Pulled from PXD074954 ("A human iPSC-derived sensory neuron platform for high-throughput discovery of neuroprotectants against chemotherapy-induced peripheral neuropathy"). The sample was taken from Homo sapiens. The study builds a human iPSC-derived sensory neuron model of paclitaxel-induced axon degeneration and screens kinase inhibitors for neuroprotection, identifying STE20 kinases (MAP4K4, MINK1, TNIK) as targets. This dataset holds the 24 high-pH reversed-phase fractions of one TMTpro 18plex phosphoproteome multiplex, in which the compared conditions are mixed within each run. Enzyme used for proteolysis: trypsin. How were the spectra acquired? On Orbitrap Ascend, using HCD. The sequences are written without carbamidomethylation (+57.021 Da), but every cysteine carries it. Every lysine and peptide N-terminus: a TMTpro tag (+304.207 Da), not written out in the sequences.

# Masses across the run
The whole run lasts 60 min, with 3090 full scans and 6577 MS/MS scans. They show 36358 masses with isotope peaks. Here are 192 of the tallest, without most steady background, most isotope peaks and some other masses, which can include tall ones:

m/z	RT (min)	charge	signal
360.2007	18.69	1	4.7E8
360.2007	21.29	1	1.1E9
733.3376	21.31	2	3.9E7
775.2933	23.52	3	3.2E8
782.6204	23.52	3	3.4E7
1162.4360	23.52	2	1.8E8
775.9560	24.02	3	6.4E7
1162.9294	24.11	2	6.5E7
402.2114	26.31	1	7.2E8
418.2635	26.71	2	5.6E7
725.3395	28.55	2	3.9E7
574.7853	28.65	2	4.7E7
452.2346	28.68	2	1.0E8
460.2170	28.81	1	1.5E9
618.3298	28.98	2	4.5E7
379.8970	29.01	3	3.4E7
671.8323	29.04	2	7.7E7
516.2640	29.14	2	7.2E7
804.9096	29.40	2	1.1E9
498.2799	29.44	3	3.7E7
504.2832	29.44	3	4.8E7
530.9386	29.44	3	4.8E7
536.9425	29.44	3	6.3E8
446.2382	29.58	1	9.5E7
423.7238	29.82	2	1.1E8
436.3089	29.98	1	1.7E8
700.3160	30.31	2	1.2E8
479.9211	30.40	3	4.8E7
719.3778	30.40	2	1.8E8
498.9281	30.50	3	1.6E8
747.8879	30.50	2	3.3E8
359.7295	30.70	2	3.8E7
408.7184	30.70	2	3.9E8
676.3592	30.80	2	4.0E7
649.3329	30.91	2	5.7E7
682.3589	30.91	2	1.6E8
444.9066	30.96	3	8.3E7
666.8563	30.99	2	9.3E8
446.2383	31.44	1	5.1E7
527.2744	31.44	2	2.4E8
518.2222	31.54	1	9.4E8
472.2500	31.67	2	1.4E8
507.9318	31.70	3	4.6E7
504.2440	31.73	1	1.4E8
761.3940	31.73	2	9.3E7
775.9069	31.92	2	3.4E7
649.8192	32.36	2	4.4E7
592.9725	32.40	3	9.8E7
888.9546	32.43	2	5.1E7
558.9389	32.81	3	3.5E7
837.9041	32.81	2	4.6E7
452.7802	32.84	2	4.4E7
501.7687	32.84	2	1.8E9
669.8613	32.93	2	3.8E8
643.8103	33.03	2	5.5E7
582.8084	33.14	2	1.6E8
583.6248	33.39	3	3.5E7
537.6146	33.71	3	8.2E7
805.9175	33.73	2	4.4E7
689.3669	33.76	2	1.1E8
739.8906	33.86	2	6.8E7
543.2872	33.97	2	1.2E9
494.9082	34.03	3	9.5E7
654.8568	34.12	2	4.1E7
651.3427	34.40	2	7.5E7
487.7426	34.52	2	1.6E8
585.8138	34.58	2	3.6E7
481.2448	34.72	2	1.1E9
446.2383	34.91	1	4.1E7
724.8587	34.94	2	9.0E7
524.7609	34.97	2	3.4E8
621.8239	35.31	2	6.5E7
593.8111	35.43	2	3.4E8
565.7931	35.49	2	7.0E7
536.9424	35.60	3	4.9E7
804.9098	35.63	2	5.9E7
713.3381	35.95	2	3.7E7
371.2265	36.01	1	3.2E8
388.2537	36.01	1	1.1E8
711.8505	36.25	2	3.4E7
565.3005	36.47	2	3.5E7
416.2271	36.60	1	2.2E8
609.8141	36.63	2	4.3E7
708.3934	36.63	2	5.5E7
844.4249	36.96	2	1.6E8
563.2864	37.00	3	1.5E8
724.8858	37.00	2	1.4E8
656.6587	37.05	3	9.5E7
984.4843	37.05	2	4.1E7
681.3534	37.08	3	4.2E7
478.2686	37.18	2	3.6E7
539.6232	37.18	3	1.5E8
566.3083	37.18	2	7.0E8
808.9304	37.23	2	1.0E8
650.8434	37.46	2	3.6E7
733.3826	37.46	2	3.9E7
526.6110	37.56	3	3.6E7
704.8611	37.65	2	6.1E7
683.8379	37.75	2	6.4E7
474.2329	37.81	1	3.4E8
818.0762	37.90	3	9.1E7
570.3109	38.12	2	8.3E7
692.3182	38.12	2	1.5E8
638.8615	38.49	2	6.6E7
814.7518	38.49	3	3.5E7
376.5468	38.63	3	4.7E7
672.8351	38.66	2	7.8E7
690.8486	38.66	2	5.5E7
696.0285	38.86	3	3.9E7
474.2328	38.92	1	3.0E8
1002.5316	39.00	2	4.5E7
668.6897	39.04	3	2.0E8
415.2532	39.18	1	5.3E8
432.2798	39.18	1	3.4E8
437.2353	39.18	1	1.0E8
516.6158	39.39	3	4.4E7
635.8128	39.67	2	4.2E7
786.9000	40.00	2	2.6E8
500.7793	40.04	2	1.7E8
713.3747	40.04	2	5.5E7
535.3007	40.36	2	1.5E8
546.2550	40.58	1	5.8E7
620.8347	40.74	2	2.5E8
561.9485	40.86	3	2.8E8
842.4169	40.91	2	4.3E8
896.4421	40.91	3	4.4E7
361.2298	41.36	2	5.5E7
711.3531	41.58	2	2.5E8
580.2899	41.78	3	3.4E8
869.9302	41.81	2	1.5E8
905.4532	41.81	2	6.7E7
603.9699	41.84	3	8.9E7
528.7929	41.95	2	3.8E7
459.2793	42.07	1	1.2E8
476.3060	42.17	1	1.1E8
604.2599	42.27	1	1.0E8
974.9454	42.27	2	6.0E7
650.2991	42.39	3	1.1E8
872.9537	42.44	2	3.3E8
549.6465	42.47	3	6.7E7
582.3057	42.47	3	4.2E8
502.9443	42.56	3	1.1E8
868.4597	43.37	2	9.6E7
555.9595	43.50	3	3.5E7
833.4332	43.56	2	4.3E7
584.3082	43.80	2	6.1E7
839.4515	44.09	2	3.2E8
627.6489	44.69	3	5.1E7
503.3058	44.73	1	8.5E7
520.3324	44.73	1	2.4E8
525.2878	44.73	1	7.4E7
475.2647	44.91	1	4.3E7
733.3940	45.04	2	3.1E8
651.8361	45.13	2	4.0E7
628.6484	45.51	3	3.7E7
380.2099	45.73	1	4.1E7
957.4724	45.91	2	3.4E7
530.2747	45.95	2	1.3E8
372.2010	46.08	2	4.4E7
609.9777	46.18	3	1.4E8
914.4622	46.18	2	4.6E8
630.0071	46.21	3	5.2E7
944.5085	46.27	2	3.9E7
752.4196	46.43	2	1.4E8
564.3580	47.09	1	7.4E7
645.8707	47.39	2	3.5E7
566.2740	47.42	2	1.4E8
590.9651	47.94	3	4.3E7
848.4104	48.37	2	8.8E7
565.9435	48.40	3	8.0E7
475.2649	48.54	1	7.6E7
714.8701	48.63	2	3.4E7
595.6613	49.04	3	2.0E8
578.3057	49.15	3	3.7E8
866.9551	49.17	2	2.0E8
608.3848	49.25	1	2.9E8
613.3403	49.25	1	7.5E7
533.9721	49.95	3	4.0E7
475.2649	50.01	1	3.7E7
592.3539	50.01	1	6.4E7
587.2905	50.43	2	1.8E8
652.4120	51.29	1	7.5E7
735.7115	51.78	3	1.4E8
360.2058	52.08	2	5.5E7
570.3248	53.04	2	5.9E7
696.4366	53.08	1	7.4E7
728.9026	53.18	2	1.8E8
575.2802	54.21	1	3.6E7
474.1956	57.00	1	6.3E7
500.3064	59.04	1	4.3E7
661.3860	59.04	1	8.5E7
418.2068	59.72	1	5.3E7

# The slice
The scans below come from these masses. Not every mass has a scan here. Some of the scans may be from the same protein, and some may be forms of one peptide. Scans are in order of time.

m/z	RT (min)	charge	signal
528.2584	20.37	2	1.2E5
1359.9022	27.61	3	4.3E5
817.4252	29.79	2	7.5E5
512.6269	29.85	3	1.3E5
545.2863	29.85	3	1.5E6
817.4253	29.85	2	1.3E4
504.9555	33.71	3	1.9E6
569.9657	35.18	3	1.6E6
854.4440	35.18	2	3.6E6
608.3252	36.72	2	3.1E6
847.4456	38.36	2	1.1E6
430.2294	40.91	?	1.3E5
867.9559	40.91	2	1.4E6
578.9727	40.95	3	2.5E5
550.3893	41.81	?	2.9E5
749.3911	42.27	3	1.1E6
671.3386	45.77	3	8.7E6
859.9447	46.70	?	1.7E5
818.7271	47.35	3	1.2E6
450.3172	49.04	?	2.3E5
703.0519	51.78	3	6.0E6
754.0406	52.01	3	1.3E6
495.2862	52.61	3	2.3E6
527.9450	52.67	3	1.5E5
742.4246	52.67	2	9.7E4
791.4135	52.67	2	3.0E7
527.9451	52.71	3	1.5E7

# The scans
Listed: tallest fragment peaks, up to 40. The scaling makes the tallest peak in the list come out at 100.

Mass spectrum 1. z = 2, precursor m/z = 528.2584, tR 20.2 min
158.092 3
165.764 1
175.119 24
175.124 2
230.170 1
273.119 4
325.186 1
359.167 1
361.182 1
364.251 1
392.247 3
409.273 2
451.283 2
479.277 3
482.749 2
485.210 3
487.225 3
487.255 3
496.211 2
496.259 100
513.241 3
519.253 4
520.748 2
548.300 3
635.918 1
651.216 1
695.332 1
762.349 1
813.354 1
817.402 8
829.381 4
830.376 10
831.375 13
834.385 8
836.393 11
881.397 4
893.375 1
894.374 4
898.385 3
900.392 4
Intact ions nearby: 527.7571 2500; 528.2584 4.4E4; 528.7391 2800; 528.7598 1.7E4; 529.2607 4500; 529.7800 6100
Proposed peptides:
1) SSS[-18.0106]M[+15.9949]ADR, very likely, 85%
2) none of these, long shot, 15%
Interpreted peaks: 158.092 y1-NH3, 175.119 y1, 273.119 y2-NH3, 361.182 y3, 364.251 a1, 392.247 b1, 451.283 a2, 479.277 b2, 496.259 p-CH4SO^2+, 513.241 y5-CH4SO, 519.253 p-H2O^2+, 548.300 b3, 695.332 b4, 817.402 b6-CH4SO, 881.397 b6

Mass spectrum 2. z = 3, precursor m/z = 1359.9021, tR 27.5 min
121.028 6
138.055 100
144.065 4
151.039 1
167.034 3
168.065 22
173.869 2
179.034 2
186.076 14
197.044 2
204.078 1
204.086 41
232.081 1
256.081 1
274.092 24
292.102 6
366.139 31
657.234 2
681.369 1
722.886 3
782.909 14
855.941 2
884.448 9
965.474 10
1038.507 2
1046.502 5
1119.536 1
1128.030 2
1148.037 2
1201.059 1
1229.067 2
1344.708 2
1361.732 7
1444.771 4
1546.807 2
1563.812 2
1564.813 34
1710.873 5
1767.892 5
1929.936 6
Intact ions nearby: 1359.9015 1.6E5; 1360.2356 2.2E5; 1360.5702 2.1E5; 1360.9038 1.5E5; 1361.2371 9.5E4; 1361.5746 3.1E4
Proposed peptides: no confident match

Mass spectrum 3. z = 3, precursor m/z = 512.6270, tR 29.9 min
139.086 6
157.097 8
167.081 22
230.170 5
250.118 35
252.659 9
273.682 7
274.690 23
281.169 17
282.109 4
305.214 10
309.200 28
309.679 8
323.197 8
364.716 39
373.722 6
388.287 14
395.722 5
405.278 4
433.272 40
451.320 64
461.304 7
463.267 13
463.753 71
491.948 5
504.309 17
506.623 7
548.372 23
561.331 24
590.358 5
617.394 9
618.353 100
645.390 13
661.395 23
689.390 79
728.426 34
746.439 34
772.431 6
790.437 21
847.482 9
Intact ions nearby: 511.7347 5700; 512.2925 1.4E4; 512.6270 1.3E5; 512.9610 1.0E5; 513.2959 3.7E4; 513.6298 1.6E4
Proposed peptides:
1) QAGGATES[-18.0106]PK, very likely, 90%
Interpreted peaks: 139.086 int(S[-18.0106]P-CO), 167.081 int(S[-18.0106]P), 274.690 y2^2+, 305.214 cleaved tag, 309.200 y3^2+, 364.716 y4-H2O^2+, 373.722 y4^2+, 405.278 a1, 433.272 b1, 451.320 y1, 504.309 b2, 506.623 p-H2O^3+, 548.372 y2, 561.331 b3, 590.358 a4, 617.394 y3, 618.353 b4, 661.395 a5, 689.390 b5, 728.426 y4-H2O, 746.439 y4, 772.431 b6-H2O, 790.437 b6, 847.482 y5

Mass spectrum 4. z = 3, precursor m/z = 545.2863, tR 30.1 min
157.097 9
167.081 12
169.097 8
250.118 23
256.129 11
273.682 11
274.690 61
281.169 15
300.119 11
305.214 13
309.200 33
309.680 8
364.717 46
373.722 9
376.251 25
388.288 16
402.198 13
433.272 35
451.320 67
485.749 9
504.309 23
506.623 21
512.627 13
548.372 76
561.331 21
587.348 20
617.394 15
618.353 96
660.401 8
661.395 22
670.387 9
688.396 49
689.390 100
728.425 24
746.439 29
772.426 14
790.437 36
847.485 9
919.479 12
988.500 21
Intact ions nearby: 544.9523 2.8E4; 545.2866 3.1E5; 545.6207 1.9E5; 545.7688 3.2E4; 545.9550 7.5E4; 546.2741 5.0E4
Against scan 3, the neutral mass is about 97.98 Da heavier. Shared peaks include that scan's b2, b3, b4, b5, b6, y1, y2 and y2^2+.
Proposed peptides:
1) QAGGATES[+79.9663]PK, near certain, 99%
Interpreted peaks: 274.690 y2^2+, 305.214 cleaved tag, 309.200 y3-H3PO4^2+, 373.722 y4-H3PO4^2+, 433.272 b1, 451.320 y1, 504.309 b2, 512.627 p-H3PO4^3+, 548.372 y2, 561.331 b3, 617.394 y3-H3PO4, 618.353 b4, 661.395 a5, 689.390 b5, 746.439 y4-H3PO4, 772.426 b6-H2O, 790.437 b6, 847.485 y5-H3PO4, 919.479 b7, 988.500 b8-H3PO4

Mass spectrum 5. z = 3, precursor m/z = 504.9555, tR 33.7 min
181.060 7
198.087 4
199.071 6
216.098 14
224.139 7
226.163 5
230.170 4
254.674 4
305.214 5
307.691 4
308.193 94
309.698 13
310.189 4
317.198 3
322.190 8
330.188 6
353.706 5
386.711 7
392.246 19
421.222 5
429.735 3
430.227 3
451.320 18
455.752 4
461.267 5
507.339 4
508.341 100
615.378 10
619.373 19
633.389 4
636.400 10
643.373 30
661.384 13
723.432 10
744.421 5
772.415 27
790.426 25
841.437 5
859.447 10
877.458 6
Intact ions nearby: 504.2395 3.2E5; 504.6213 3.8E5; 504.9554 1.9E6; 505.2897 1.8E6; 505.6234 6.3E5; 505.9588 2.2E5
Proposed peptides:
1) EEVQSQGK, near certain, 98%
Interpreted peaks: 198.087 int(QS-H2O), 216.098 int(QS), 226.163 y1^2+, 254.674 y2^2+, 305.214 cleaved tag, 310.189 y3-NH3^2+, 353.706 y4-NH3^2+, 451.320 y1, 508.341 y2, 619.373 y3-NH3, 636.400 y3, 723.432 y4, 772.415 b4-H2O, 790.426 b4, 859.447 b5-H2O, 877.458 b5

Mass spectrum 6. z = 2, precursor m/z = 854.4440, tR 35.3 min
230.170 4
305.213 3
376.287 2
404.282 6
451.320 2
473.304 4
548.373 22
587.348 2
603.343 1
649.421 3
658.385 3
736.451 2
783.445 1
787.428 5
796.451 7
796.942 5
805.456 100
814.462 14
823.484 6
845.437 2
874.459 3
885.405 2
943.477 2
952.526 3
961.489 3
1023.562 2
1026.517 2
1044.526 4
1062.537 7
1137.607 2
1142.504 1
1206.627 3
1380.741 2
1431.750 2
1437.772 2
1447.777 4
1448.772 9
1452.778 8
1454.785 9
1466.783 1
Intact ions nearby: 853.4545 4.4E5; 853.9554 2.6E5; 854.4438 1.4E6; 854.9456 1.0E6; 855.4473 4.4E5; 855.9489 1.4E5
Proposed peptides:
1) VS[+79.9663]NAESSTPK, near certain, 99%
Interpreted peaks: 305.213 cleaved tag, 376.287 a1, 404.282 b1, 451.320 y1, 473.304 b2-H3PO4, 548.373 y2, 587.348 b3-H3PO4, 649.421 y3, 658.385 b4-H3PO4, 736.451 y4, 787.428 b5-H3PO4, 805.456 p-H3PO4^2+, 823.484 y5, 845.437 p-H2O^2+, 874.459 b6-H3PO4, 885.405 b5, 952.526 y6, 961.489 b7-H3PO4, 1023.562 y7, 1062.537 b8-H3PO4, 1137.607 y8, 1142.504 b8-H2O, 1206.627 y9-H3PO4

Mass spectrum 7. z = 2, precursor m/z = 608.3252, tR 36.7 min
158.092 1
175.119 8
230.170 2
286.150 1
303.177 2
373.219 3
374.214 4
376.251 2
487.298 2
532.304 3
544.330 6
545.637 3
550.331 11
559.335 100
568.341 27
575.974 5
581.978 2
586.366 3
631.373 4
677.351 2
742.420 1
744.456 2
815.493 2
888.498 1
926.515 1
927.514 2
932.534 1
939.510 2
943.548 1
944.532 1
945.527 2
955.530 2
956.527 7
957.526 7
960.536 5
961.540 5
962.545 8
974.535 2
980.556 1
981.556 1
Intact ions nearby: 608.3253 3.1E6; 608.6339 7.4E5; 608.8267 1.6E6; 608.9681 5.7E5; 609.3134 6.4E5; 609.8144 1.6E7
Proposed peptides:
1) ASS[+79.9663]VLAQR, toss-up, 55%
2) AS[+79.9663]SVLAQR, toss-up, 45%
Interpreted peaks for the first candidate: 158.092 y1-NH3, 175.119 y1, 286.150 y2-NH3, 303.177 y2, 374.214 y3, 376.251 b1, 487.298 y4, 532.304 b3-H3PO4, 559.335 p-H3PO4^2+, 586.366 y5, 631.373 b4-H3PO4, 742.420 y7-H3PO4, 744.456 b5-H3PO4, 815.493 b6-H3PO4, 943.548 b7-H3PO4

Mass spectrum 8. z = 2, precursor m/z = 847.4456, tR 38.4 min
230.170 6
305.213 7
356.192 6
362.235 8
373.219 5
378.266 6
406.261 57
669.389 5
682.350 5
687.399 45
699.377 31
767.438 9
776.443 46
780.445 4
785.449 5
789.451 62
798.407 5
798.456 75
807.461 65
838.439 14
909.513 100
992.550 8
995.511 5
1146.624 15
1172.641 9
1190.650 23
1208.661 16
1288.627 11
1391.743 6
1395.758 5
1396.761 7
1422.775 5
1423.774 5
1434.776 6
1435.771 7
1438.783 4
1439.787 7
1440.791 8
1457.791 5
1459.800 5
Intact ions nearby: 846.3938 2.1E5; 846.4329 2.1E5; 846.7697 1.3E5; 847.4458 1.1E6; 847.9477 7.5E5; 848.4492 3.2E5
Proposed peptides:
1) TPTT[+79.9663]PLPQTPTR, very likely, 85%
2) none of these, long shot, 15%
Interpreted peaks: 305.213 cleaved tag, 356.192 y3-NH3, 373.219 y3, 378.266 a1, 406.261 b1, 682.350 y6-NH3, 687.399 b4-H3PO4, 699.377 y6, 798.456 p-H3PO4^2+, 838.439 p-H2O^2+, 909.513 y8, 992.550 y9-H3PO4, 995.511 b6, 1190.650 y11-H3PO4, 1288.627 y11

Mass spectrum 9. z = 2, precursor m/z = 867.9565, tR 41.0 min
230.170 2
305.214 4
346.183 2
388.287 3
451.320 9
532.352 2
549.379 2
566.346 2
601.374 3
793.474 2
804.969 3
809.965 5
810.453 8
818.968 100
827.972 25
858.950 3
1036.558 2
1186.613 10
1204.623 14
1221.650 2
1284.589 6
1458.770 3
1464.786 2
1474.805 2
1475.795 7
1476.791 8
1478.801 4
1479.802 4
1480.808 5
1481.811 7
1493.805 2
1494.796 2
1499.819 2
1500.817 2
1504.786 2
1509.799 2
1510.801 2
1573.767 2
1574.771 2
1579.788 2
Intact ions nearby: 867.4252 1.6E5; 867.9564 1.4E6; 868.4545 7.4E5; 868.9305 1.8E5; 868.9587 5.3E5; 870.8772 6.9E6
Proposed peptides:
1) ARS[+79.9663]NENLDK, near certain, 99%
Interpreted peaks: 305.214 cleaved tag, 451.320 y1, 532.352 b2, 566.346 y2, 601.374 b3-H3PO4, 793.474 y4, 818.968 p-H3PO4^2+, 858.950 p-H2O^2+, 1036.558 y6, 1186.613 b8-H3PO4, 1284.589 b8

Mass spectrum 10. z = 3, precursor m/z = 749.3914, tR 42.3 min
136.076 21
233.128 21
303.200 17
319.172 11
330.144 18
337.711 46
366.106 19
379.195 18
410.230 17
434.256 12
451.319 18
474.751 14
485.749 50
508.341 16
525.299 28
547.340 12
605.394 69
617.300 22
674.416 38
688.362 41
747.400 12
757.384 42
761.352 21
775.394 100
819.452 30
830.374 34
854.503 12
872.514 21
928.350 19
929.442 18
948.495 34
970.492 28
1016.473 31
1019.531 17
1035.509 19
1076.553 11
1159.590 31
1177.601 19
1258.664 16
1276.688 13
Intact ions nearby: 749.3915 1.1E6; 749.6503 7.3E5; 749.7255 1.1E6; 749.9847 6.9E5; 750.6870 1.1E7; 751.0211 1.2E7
Proposed peptides:
1) ELSGGAEAGTVPTS[+79.9663]PGK, near certain, 98%
Interpreted peaks: 303.200 y3^2+, 337.711 y4-H3PO4^2+, 366.106 int(PTS[+79.9663]), 434.256 b1, 451.319 y1, 485.749 y6^2+, 508.341 y2, 547.340 b2, 605.394 y3, 674.416 y4-H3PO4, 819.452 b6, 872.514 y6-H3PO4, 948.495 b7, 970.492 y6, 1019.531 b8, 1076.553 b9, 1159.590 b10-H2O, 1177.601 b10, 1258.664 b11-H2O

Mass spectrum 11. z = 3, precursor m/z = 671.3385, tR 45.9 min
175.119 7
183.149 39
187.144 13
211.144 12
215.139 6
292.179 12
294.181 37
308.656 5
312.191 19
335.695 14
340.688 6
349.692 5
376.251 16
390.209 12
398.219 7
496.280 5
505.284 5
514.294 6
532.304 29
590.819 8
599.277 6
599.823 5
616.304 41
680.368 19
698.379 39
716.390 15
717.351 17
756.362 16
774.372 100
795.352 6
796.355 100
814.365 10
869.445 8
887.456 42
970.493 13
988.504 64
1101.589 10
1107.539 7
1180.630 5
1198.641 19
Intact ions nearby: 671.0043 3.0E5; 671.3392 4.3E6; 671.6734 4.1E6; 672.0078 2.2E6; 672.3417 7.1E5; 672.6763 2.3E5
Proposed peptides:
1) ASS[+79.9663]PSPLTIGTPESQR, likely, 80%
2) AS[+79.9663]SPSPLTIGTPESQR, long shot, 15%
Interpreted peaks for the first candidate: 175.119 y1, 183.149 int(PL-CO), 187.144 int(LT-CO), 211.144 int(PL), 215.139 int(LT), 294.181 int(PLT-H2O), 308.656 y5^2+, 312.191 int(PLT), 376.251 b1, 390.209 y3, 496.280 int(PSPLT), 532.304 b3-H3PO4, 590.819 y11-H2O^2+, 599.277 y5-NH3, 599.823 y11^2+, 616.304 y5, 716.390 b5-H3PO4, 717.351 y6, 756.362 y7-H2O, 774.372 y7, 796.355 b5-H2O, 814.365 b5, 869.445 y8-H2O, 887.456 y8, 970.493 y9-H2O, 988.504 y9, 1101.589 y10, 1107.539 b8-H2O, 1180.630 y11-H2O, 1198.641 y11

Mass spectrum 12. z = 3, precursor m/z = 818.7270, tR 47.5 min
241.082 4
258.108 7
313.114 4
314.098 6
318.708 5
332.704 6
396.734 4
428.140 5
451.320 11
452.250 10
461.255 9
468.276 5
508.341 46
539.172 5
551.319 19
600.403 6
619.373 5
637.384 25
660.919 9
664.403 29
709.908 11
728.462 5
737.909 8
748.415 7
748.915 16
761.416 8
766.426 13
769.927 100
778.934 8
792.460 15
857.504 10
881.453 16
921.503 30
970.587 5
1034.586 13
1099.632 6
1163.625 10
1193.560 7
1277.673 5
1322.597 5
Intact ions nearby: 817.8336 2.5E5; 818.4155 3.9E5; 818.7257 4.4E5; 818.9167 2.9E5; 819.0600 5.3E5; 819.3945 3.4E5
Proposed peptides:
1) M[+15.9949]VIQEIENS[+79.9663]EDEEGK, near certain, 99%
Interpreted peaks: 258.108 int(QE), 451.320 y1, 452.250 b1, 508.341 y2, 551.319 b2, 600.403 b3-CH4SO, 619.373 y3-H2O, 637.384 y3, 664.403 b3, 728.462 b4-CH4SO, 748.415 y4-H2O, 766.426 y4, 792.460 b4, 857.504 b5-CH4SO, 881.453 y5, 921.503 b5, 970.587 b6-CH4SO, 1034.586 b6, 1099.632 b7-CH4SO, 1163.625 b7, 1193.560 y8-H3PO4, 1277.673 b8, 1322.597 y9-H3PO4

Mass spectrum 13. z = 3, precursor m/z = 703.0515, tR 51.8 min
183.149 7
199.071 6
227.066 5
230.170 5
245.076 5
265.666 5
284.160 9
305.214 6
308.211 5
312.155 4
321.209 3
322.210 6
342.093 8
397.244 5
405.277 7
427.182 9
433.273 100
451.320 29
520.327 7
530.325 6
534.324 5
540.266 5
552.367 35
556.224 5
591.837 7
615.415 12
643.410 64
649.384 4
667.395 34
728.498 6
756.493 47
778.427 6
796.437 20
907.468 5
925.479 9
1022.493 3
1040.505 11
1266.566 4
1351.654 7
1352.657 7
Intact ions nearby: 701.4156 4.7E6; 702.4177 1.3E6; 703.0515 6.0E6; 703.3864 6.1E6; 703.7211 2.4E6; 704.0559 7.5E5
Proposed peptides:
1) QPLLLS[-18.0106]EDEEDTK, very likely, 85%
2) none of these, long shot, 15%
Interpreted peaks: 199.071 int(S[-18.0106]E), 227.066 int(ED-H2O), 245.076 int(ED), 305.214 cleaved tag, 312.155 int(LS[-18.0106]E), 405.277 a1, 427.182 int(LS[-18.0106]ED), 433.273 b1, 451.320 y1, 530.325 b2, 552.367 y2, 615.415 a3, 643.410 b3, 649.384 y3-H2O, 667.395 y3, 728.498 a4, 756.493 b4, 778.427 y4-H2O, 796.437 y4, 907.468 y5-H2O, 925.479 y5, 1022.493 y6-H2O, 1040.505 y6, 1351.654 y9, 1352.657 y9 isotope

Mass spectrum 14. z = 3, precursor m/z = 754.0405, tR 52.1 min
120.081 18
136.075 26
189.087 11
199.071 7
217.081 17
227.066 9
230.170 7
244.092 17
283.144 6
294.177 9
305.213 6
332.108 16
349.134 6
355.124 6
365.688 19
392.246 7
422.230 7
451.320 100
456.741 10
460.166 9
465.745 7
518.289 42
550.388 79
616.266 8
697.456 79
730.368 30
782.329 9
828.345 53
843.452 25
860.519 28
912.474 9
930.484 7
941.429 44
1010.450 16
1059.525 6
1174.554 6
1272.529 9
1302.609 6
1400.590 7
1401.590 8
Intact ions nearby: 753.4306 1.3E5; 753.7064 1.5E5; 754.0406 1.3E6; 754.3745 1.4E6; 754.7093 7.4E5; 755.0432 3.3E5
Proposed peptides:
1) SGS[+79.9663]PDLSEDQYFVK, very likely, 95%
Interpreted peaks: 120.081 imm(F), 136.075 imm(Y), 189.087 int(SE-CO), 199.071 int(SE-H2O), 217.081 int(SE), 244.092 int(DQ), 305.213 cleaved tag, 332.108 int(SED), 392.246 b1, 451.320 y1, 460.166 int(SEDQ), 518.289 b3-H3PO4, 550.388 y2, 616.266 b3, 697.456 y3, 730.368 b5-H3PO4, 828.345 b5, 843.452 b6-H3PO4, 860.519 y4, 930.484 b7-H3PO4, 941.429 b6, 1010.450 b7-H2O, 1059.525 b8-H3PO4, 1174.554 b9-H3PO4, 1272.529 b9, 1302.609 b10-H3PO4, 1400.590 b10, 1401.590 b10 isotope

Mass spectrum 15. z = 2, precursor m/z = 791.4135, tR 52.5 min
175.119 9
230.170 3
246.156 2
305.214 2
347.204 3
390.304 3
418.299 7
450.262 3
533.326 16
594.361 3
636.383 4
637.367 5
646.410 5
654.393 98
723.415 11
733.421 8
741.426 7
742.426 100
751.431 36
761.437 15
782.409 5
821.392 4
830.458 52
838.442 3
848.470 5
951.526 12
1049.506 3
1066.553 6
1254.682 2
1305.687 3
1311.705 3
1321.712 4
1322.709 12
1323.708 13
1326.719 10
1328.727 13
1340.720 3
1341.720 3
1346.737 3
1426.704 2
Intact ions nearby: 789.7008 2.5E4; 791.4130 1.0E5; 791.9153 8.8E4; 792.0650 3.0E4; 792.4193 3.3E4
Proposed peptides:
1) LDIDS[+79.9663]PPITAR, near certain, 99%
Interpreted peaks: 175.119 y1, 246.156 y2, 305.214 cleaved tag, 347.204 y3, 390.304 a1, 418.299 b1, 533.326 b2, 636.383 y6-H2O, 637.367 y6-NH3, 646.410 b3, 654.393 y6, 723.415 y7-H3PO4, 742.426 p-H3PO4^2+, 761.437 b4, 782.409 p-H2O^2+, 821.392 y7, 830.458 b5-H3PO4, 838.442 y8-H3PO4, 951.526 y9-H3PO4, 1049.506 y9, 1066.553 y10-H3PO4

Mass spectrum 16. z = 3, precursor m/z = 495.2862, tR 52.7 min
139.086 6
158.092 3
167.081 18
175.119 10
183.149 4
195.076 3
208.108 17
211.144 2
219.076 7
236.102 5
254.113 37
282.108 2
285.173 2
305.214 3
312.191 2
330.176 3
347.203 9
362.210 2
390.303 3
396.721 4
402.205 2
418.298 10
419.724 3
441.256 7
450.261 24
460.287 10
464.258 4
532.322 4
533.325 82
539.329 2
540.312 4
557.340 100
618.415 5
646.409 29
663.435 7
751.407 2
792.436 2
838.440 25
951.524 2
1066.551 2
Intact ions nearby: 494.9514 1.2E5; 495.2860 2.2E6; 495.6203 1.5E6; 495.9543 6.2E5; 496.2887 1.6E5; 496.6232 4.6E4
Compared with scan 15, this peptide measures about 97.98 Da lighter. Shared peaks include that scan's b1, b2, b3, y1 and y3. Shifted by that mass: that scan's y9 to 951.524.
Proposed peptides:
1) LDIDS[-18.0106]PPITAR, very likely, 85%
2) none of these, long shot, 15%
Interpreted peaks: 139.086 int(S[-18.0106]P-CO), 158.092 y1-NH3, 167.081 int(S[-18.0106]P), 175.119 y1, 183.149 int(PI-CO), 211.144 int(PI), 282.108 int(DS[-18.0106]P), 305.214 cleaved tag, 312.191 int(PIT), 330.176 y3-NH3, 347.203 y3, 362.210 y7^2+, 390.303 a1, 418.298 b1, 419.724 y8^2+, 460.287 y4, 533.325 b2, 539.329 y5-H2O, 540.312 y5-NH3, 557.340 y5, 618.415 a3, 646.409 b3, 838.440 y8, 951.524 y9, 1066.551 y10

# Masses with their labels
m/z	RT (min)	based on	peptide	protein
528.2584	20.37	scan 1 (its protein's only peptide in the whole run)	SSS[-18.0106]M[+15.9949]ADR	BAG2 (rests on one peptide)
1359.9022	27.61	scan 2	unlabelled	-
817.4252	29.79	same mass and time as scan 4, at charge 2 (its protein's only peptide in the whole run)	QAGGATES[+79.9663]PK	PCDH9 (rests on one peptide)
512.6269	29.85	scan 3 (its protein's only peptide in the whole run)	QAGGATES[-18.0106]PK	PCDH9 (rests on one peptide)
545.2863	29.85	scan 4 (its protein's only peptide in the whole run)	QAGGATES[+79.9663]PK	PCDH9 (rests on one peptide)
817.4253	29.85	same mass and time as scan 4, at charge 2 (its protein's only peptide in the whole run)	QAGGATES[+79.9663]PK	PCDH9 (rests on one peptide)
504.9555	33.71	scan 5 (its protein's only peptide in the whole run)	EEVQSQGK	DIS3L (rests on one peptide)
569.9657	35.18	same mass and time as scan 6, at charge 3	VS[+79.9663]NAESSTPK	FRS2
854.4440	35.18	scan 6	VS[+79.9663]NAESSTPK	FRS2
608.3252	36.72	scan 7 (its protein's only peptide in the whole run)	ASS[+79.9663]VLAQR (site uncertain)	EI24 (rests on one peptide)
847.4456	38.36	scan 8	TPTT[+79.9663]PLPQTPTR	FRS2
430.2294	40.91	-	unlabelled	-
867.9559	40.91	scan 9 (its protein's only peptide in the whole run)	ARS[+79.9663]NENLDK	FYTTD1 (rests on one peptide)
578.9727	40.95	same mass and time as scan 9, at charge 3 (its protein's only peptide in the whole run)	ARS[+79.9663]NENLDK	FYTTD1 (rests on one peptide)
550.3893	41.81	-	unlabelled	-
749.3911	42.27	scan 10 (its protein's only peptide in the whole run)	ELSGGAEAGTVPTS[+79.9663]PGK	RASA4 (or a close relative) (rests on one peptide)
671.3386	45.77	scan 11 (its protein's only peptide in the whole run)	ASS[+79.9663]PSPLTIGTPESQR (site uncertain)	DCP1A (rests on one peptide)
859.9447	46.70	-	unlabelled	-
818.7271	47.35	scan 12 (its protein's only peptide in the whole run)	M[+15.9949]VIQEIENS[+79.9663]EDEEGK	SPAG1 (rests on one peptide)
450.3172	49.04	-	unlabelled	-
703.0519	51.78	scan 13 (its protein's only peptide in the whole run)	QPLLLS[-18.0106]EDEEDTK	EIF3CL (or a close relative) (rests on one peptide)
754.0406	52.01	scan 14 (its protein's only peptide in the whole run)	SGS[+79.9663]PDLSEDQYFVK	GAREM1 (rests on one peptide)
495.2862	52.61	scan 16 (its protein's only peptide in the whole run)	LDIDS[-18.0106]PPITAR	PKM (rests on one peptide)
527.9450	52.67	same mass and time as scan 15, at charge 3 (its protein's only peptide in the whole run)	LDIDS[+79.9663]PPITAR	PKM (rests on one peptide)
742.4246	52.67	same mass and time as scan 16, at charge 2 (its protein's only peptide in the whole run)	LDIDS[-18.0106]PPITAR	PKM (rests on one peptide)
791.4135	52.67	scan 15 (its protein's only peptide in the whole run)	LDIDS[+79.9663]PPITAR	PKM (rests on one peptide)
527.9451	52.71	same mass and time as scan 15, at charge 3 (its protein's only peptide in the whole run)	LDIDS[+79.9663]PPITAR	PKM (rests on one peptide)

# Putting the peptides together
- Scans 6 and 8: 2 peptides of Fibroblast growth factor receptor substrate 2 (FRS2, Q8WU20). These scans cover residues 220-229 and 455-466 of its 508 residues.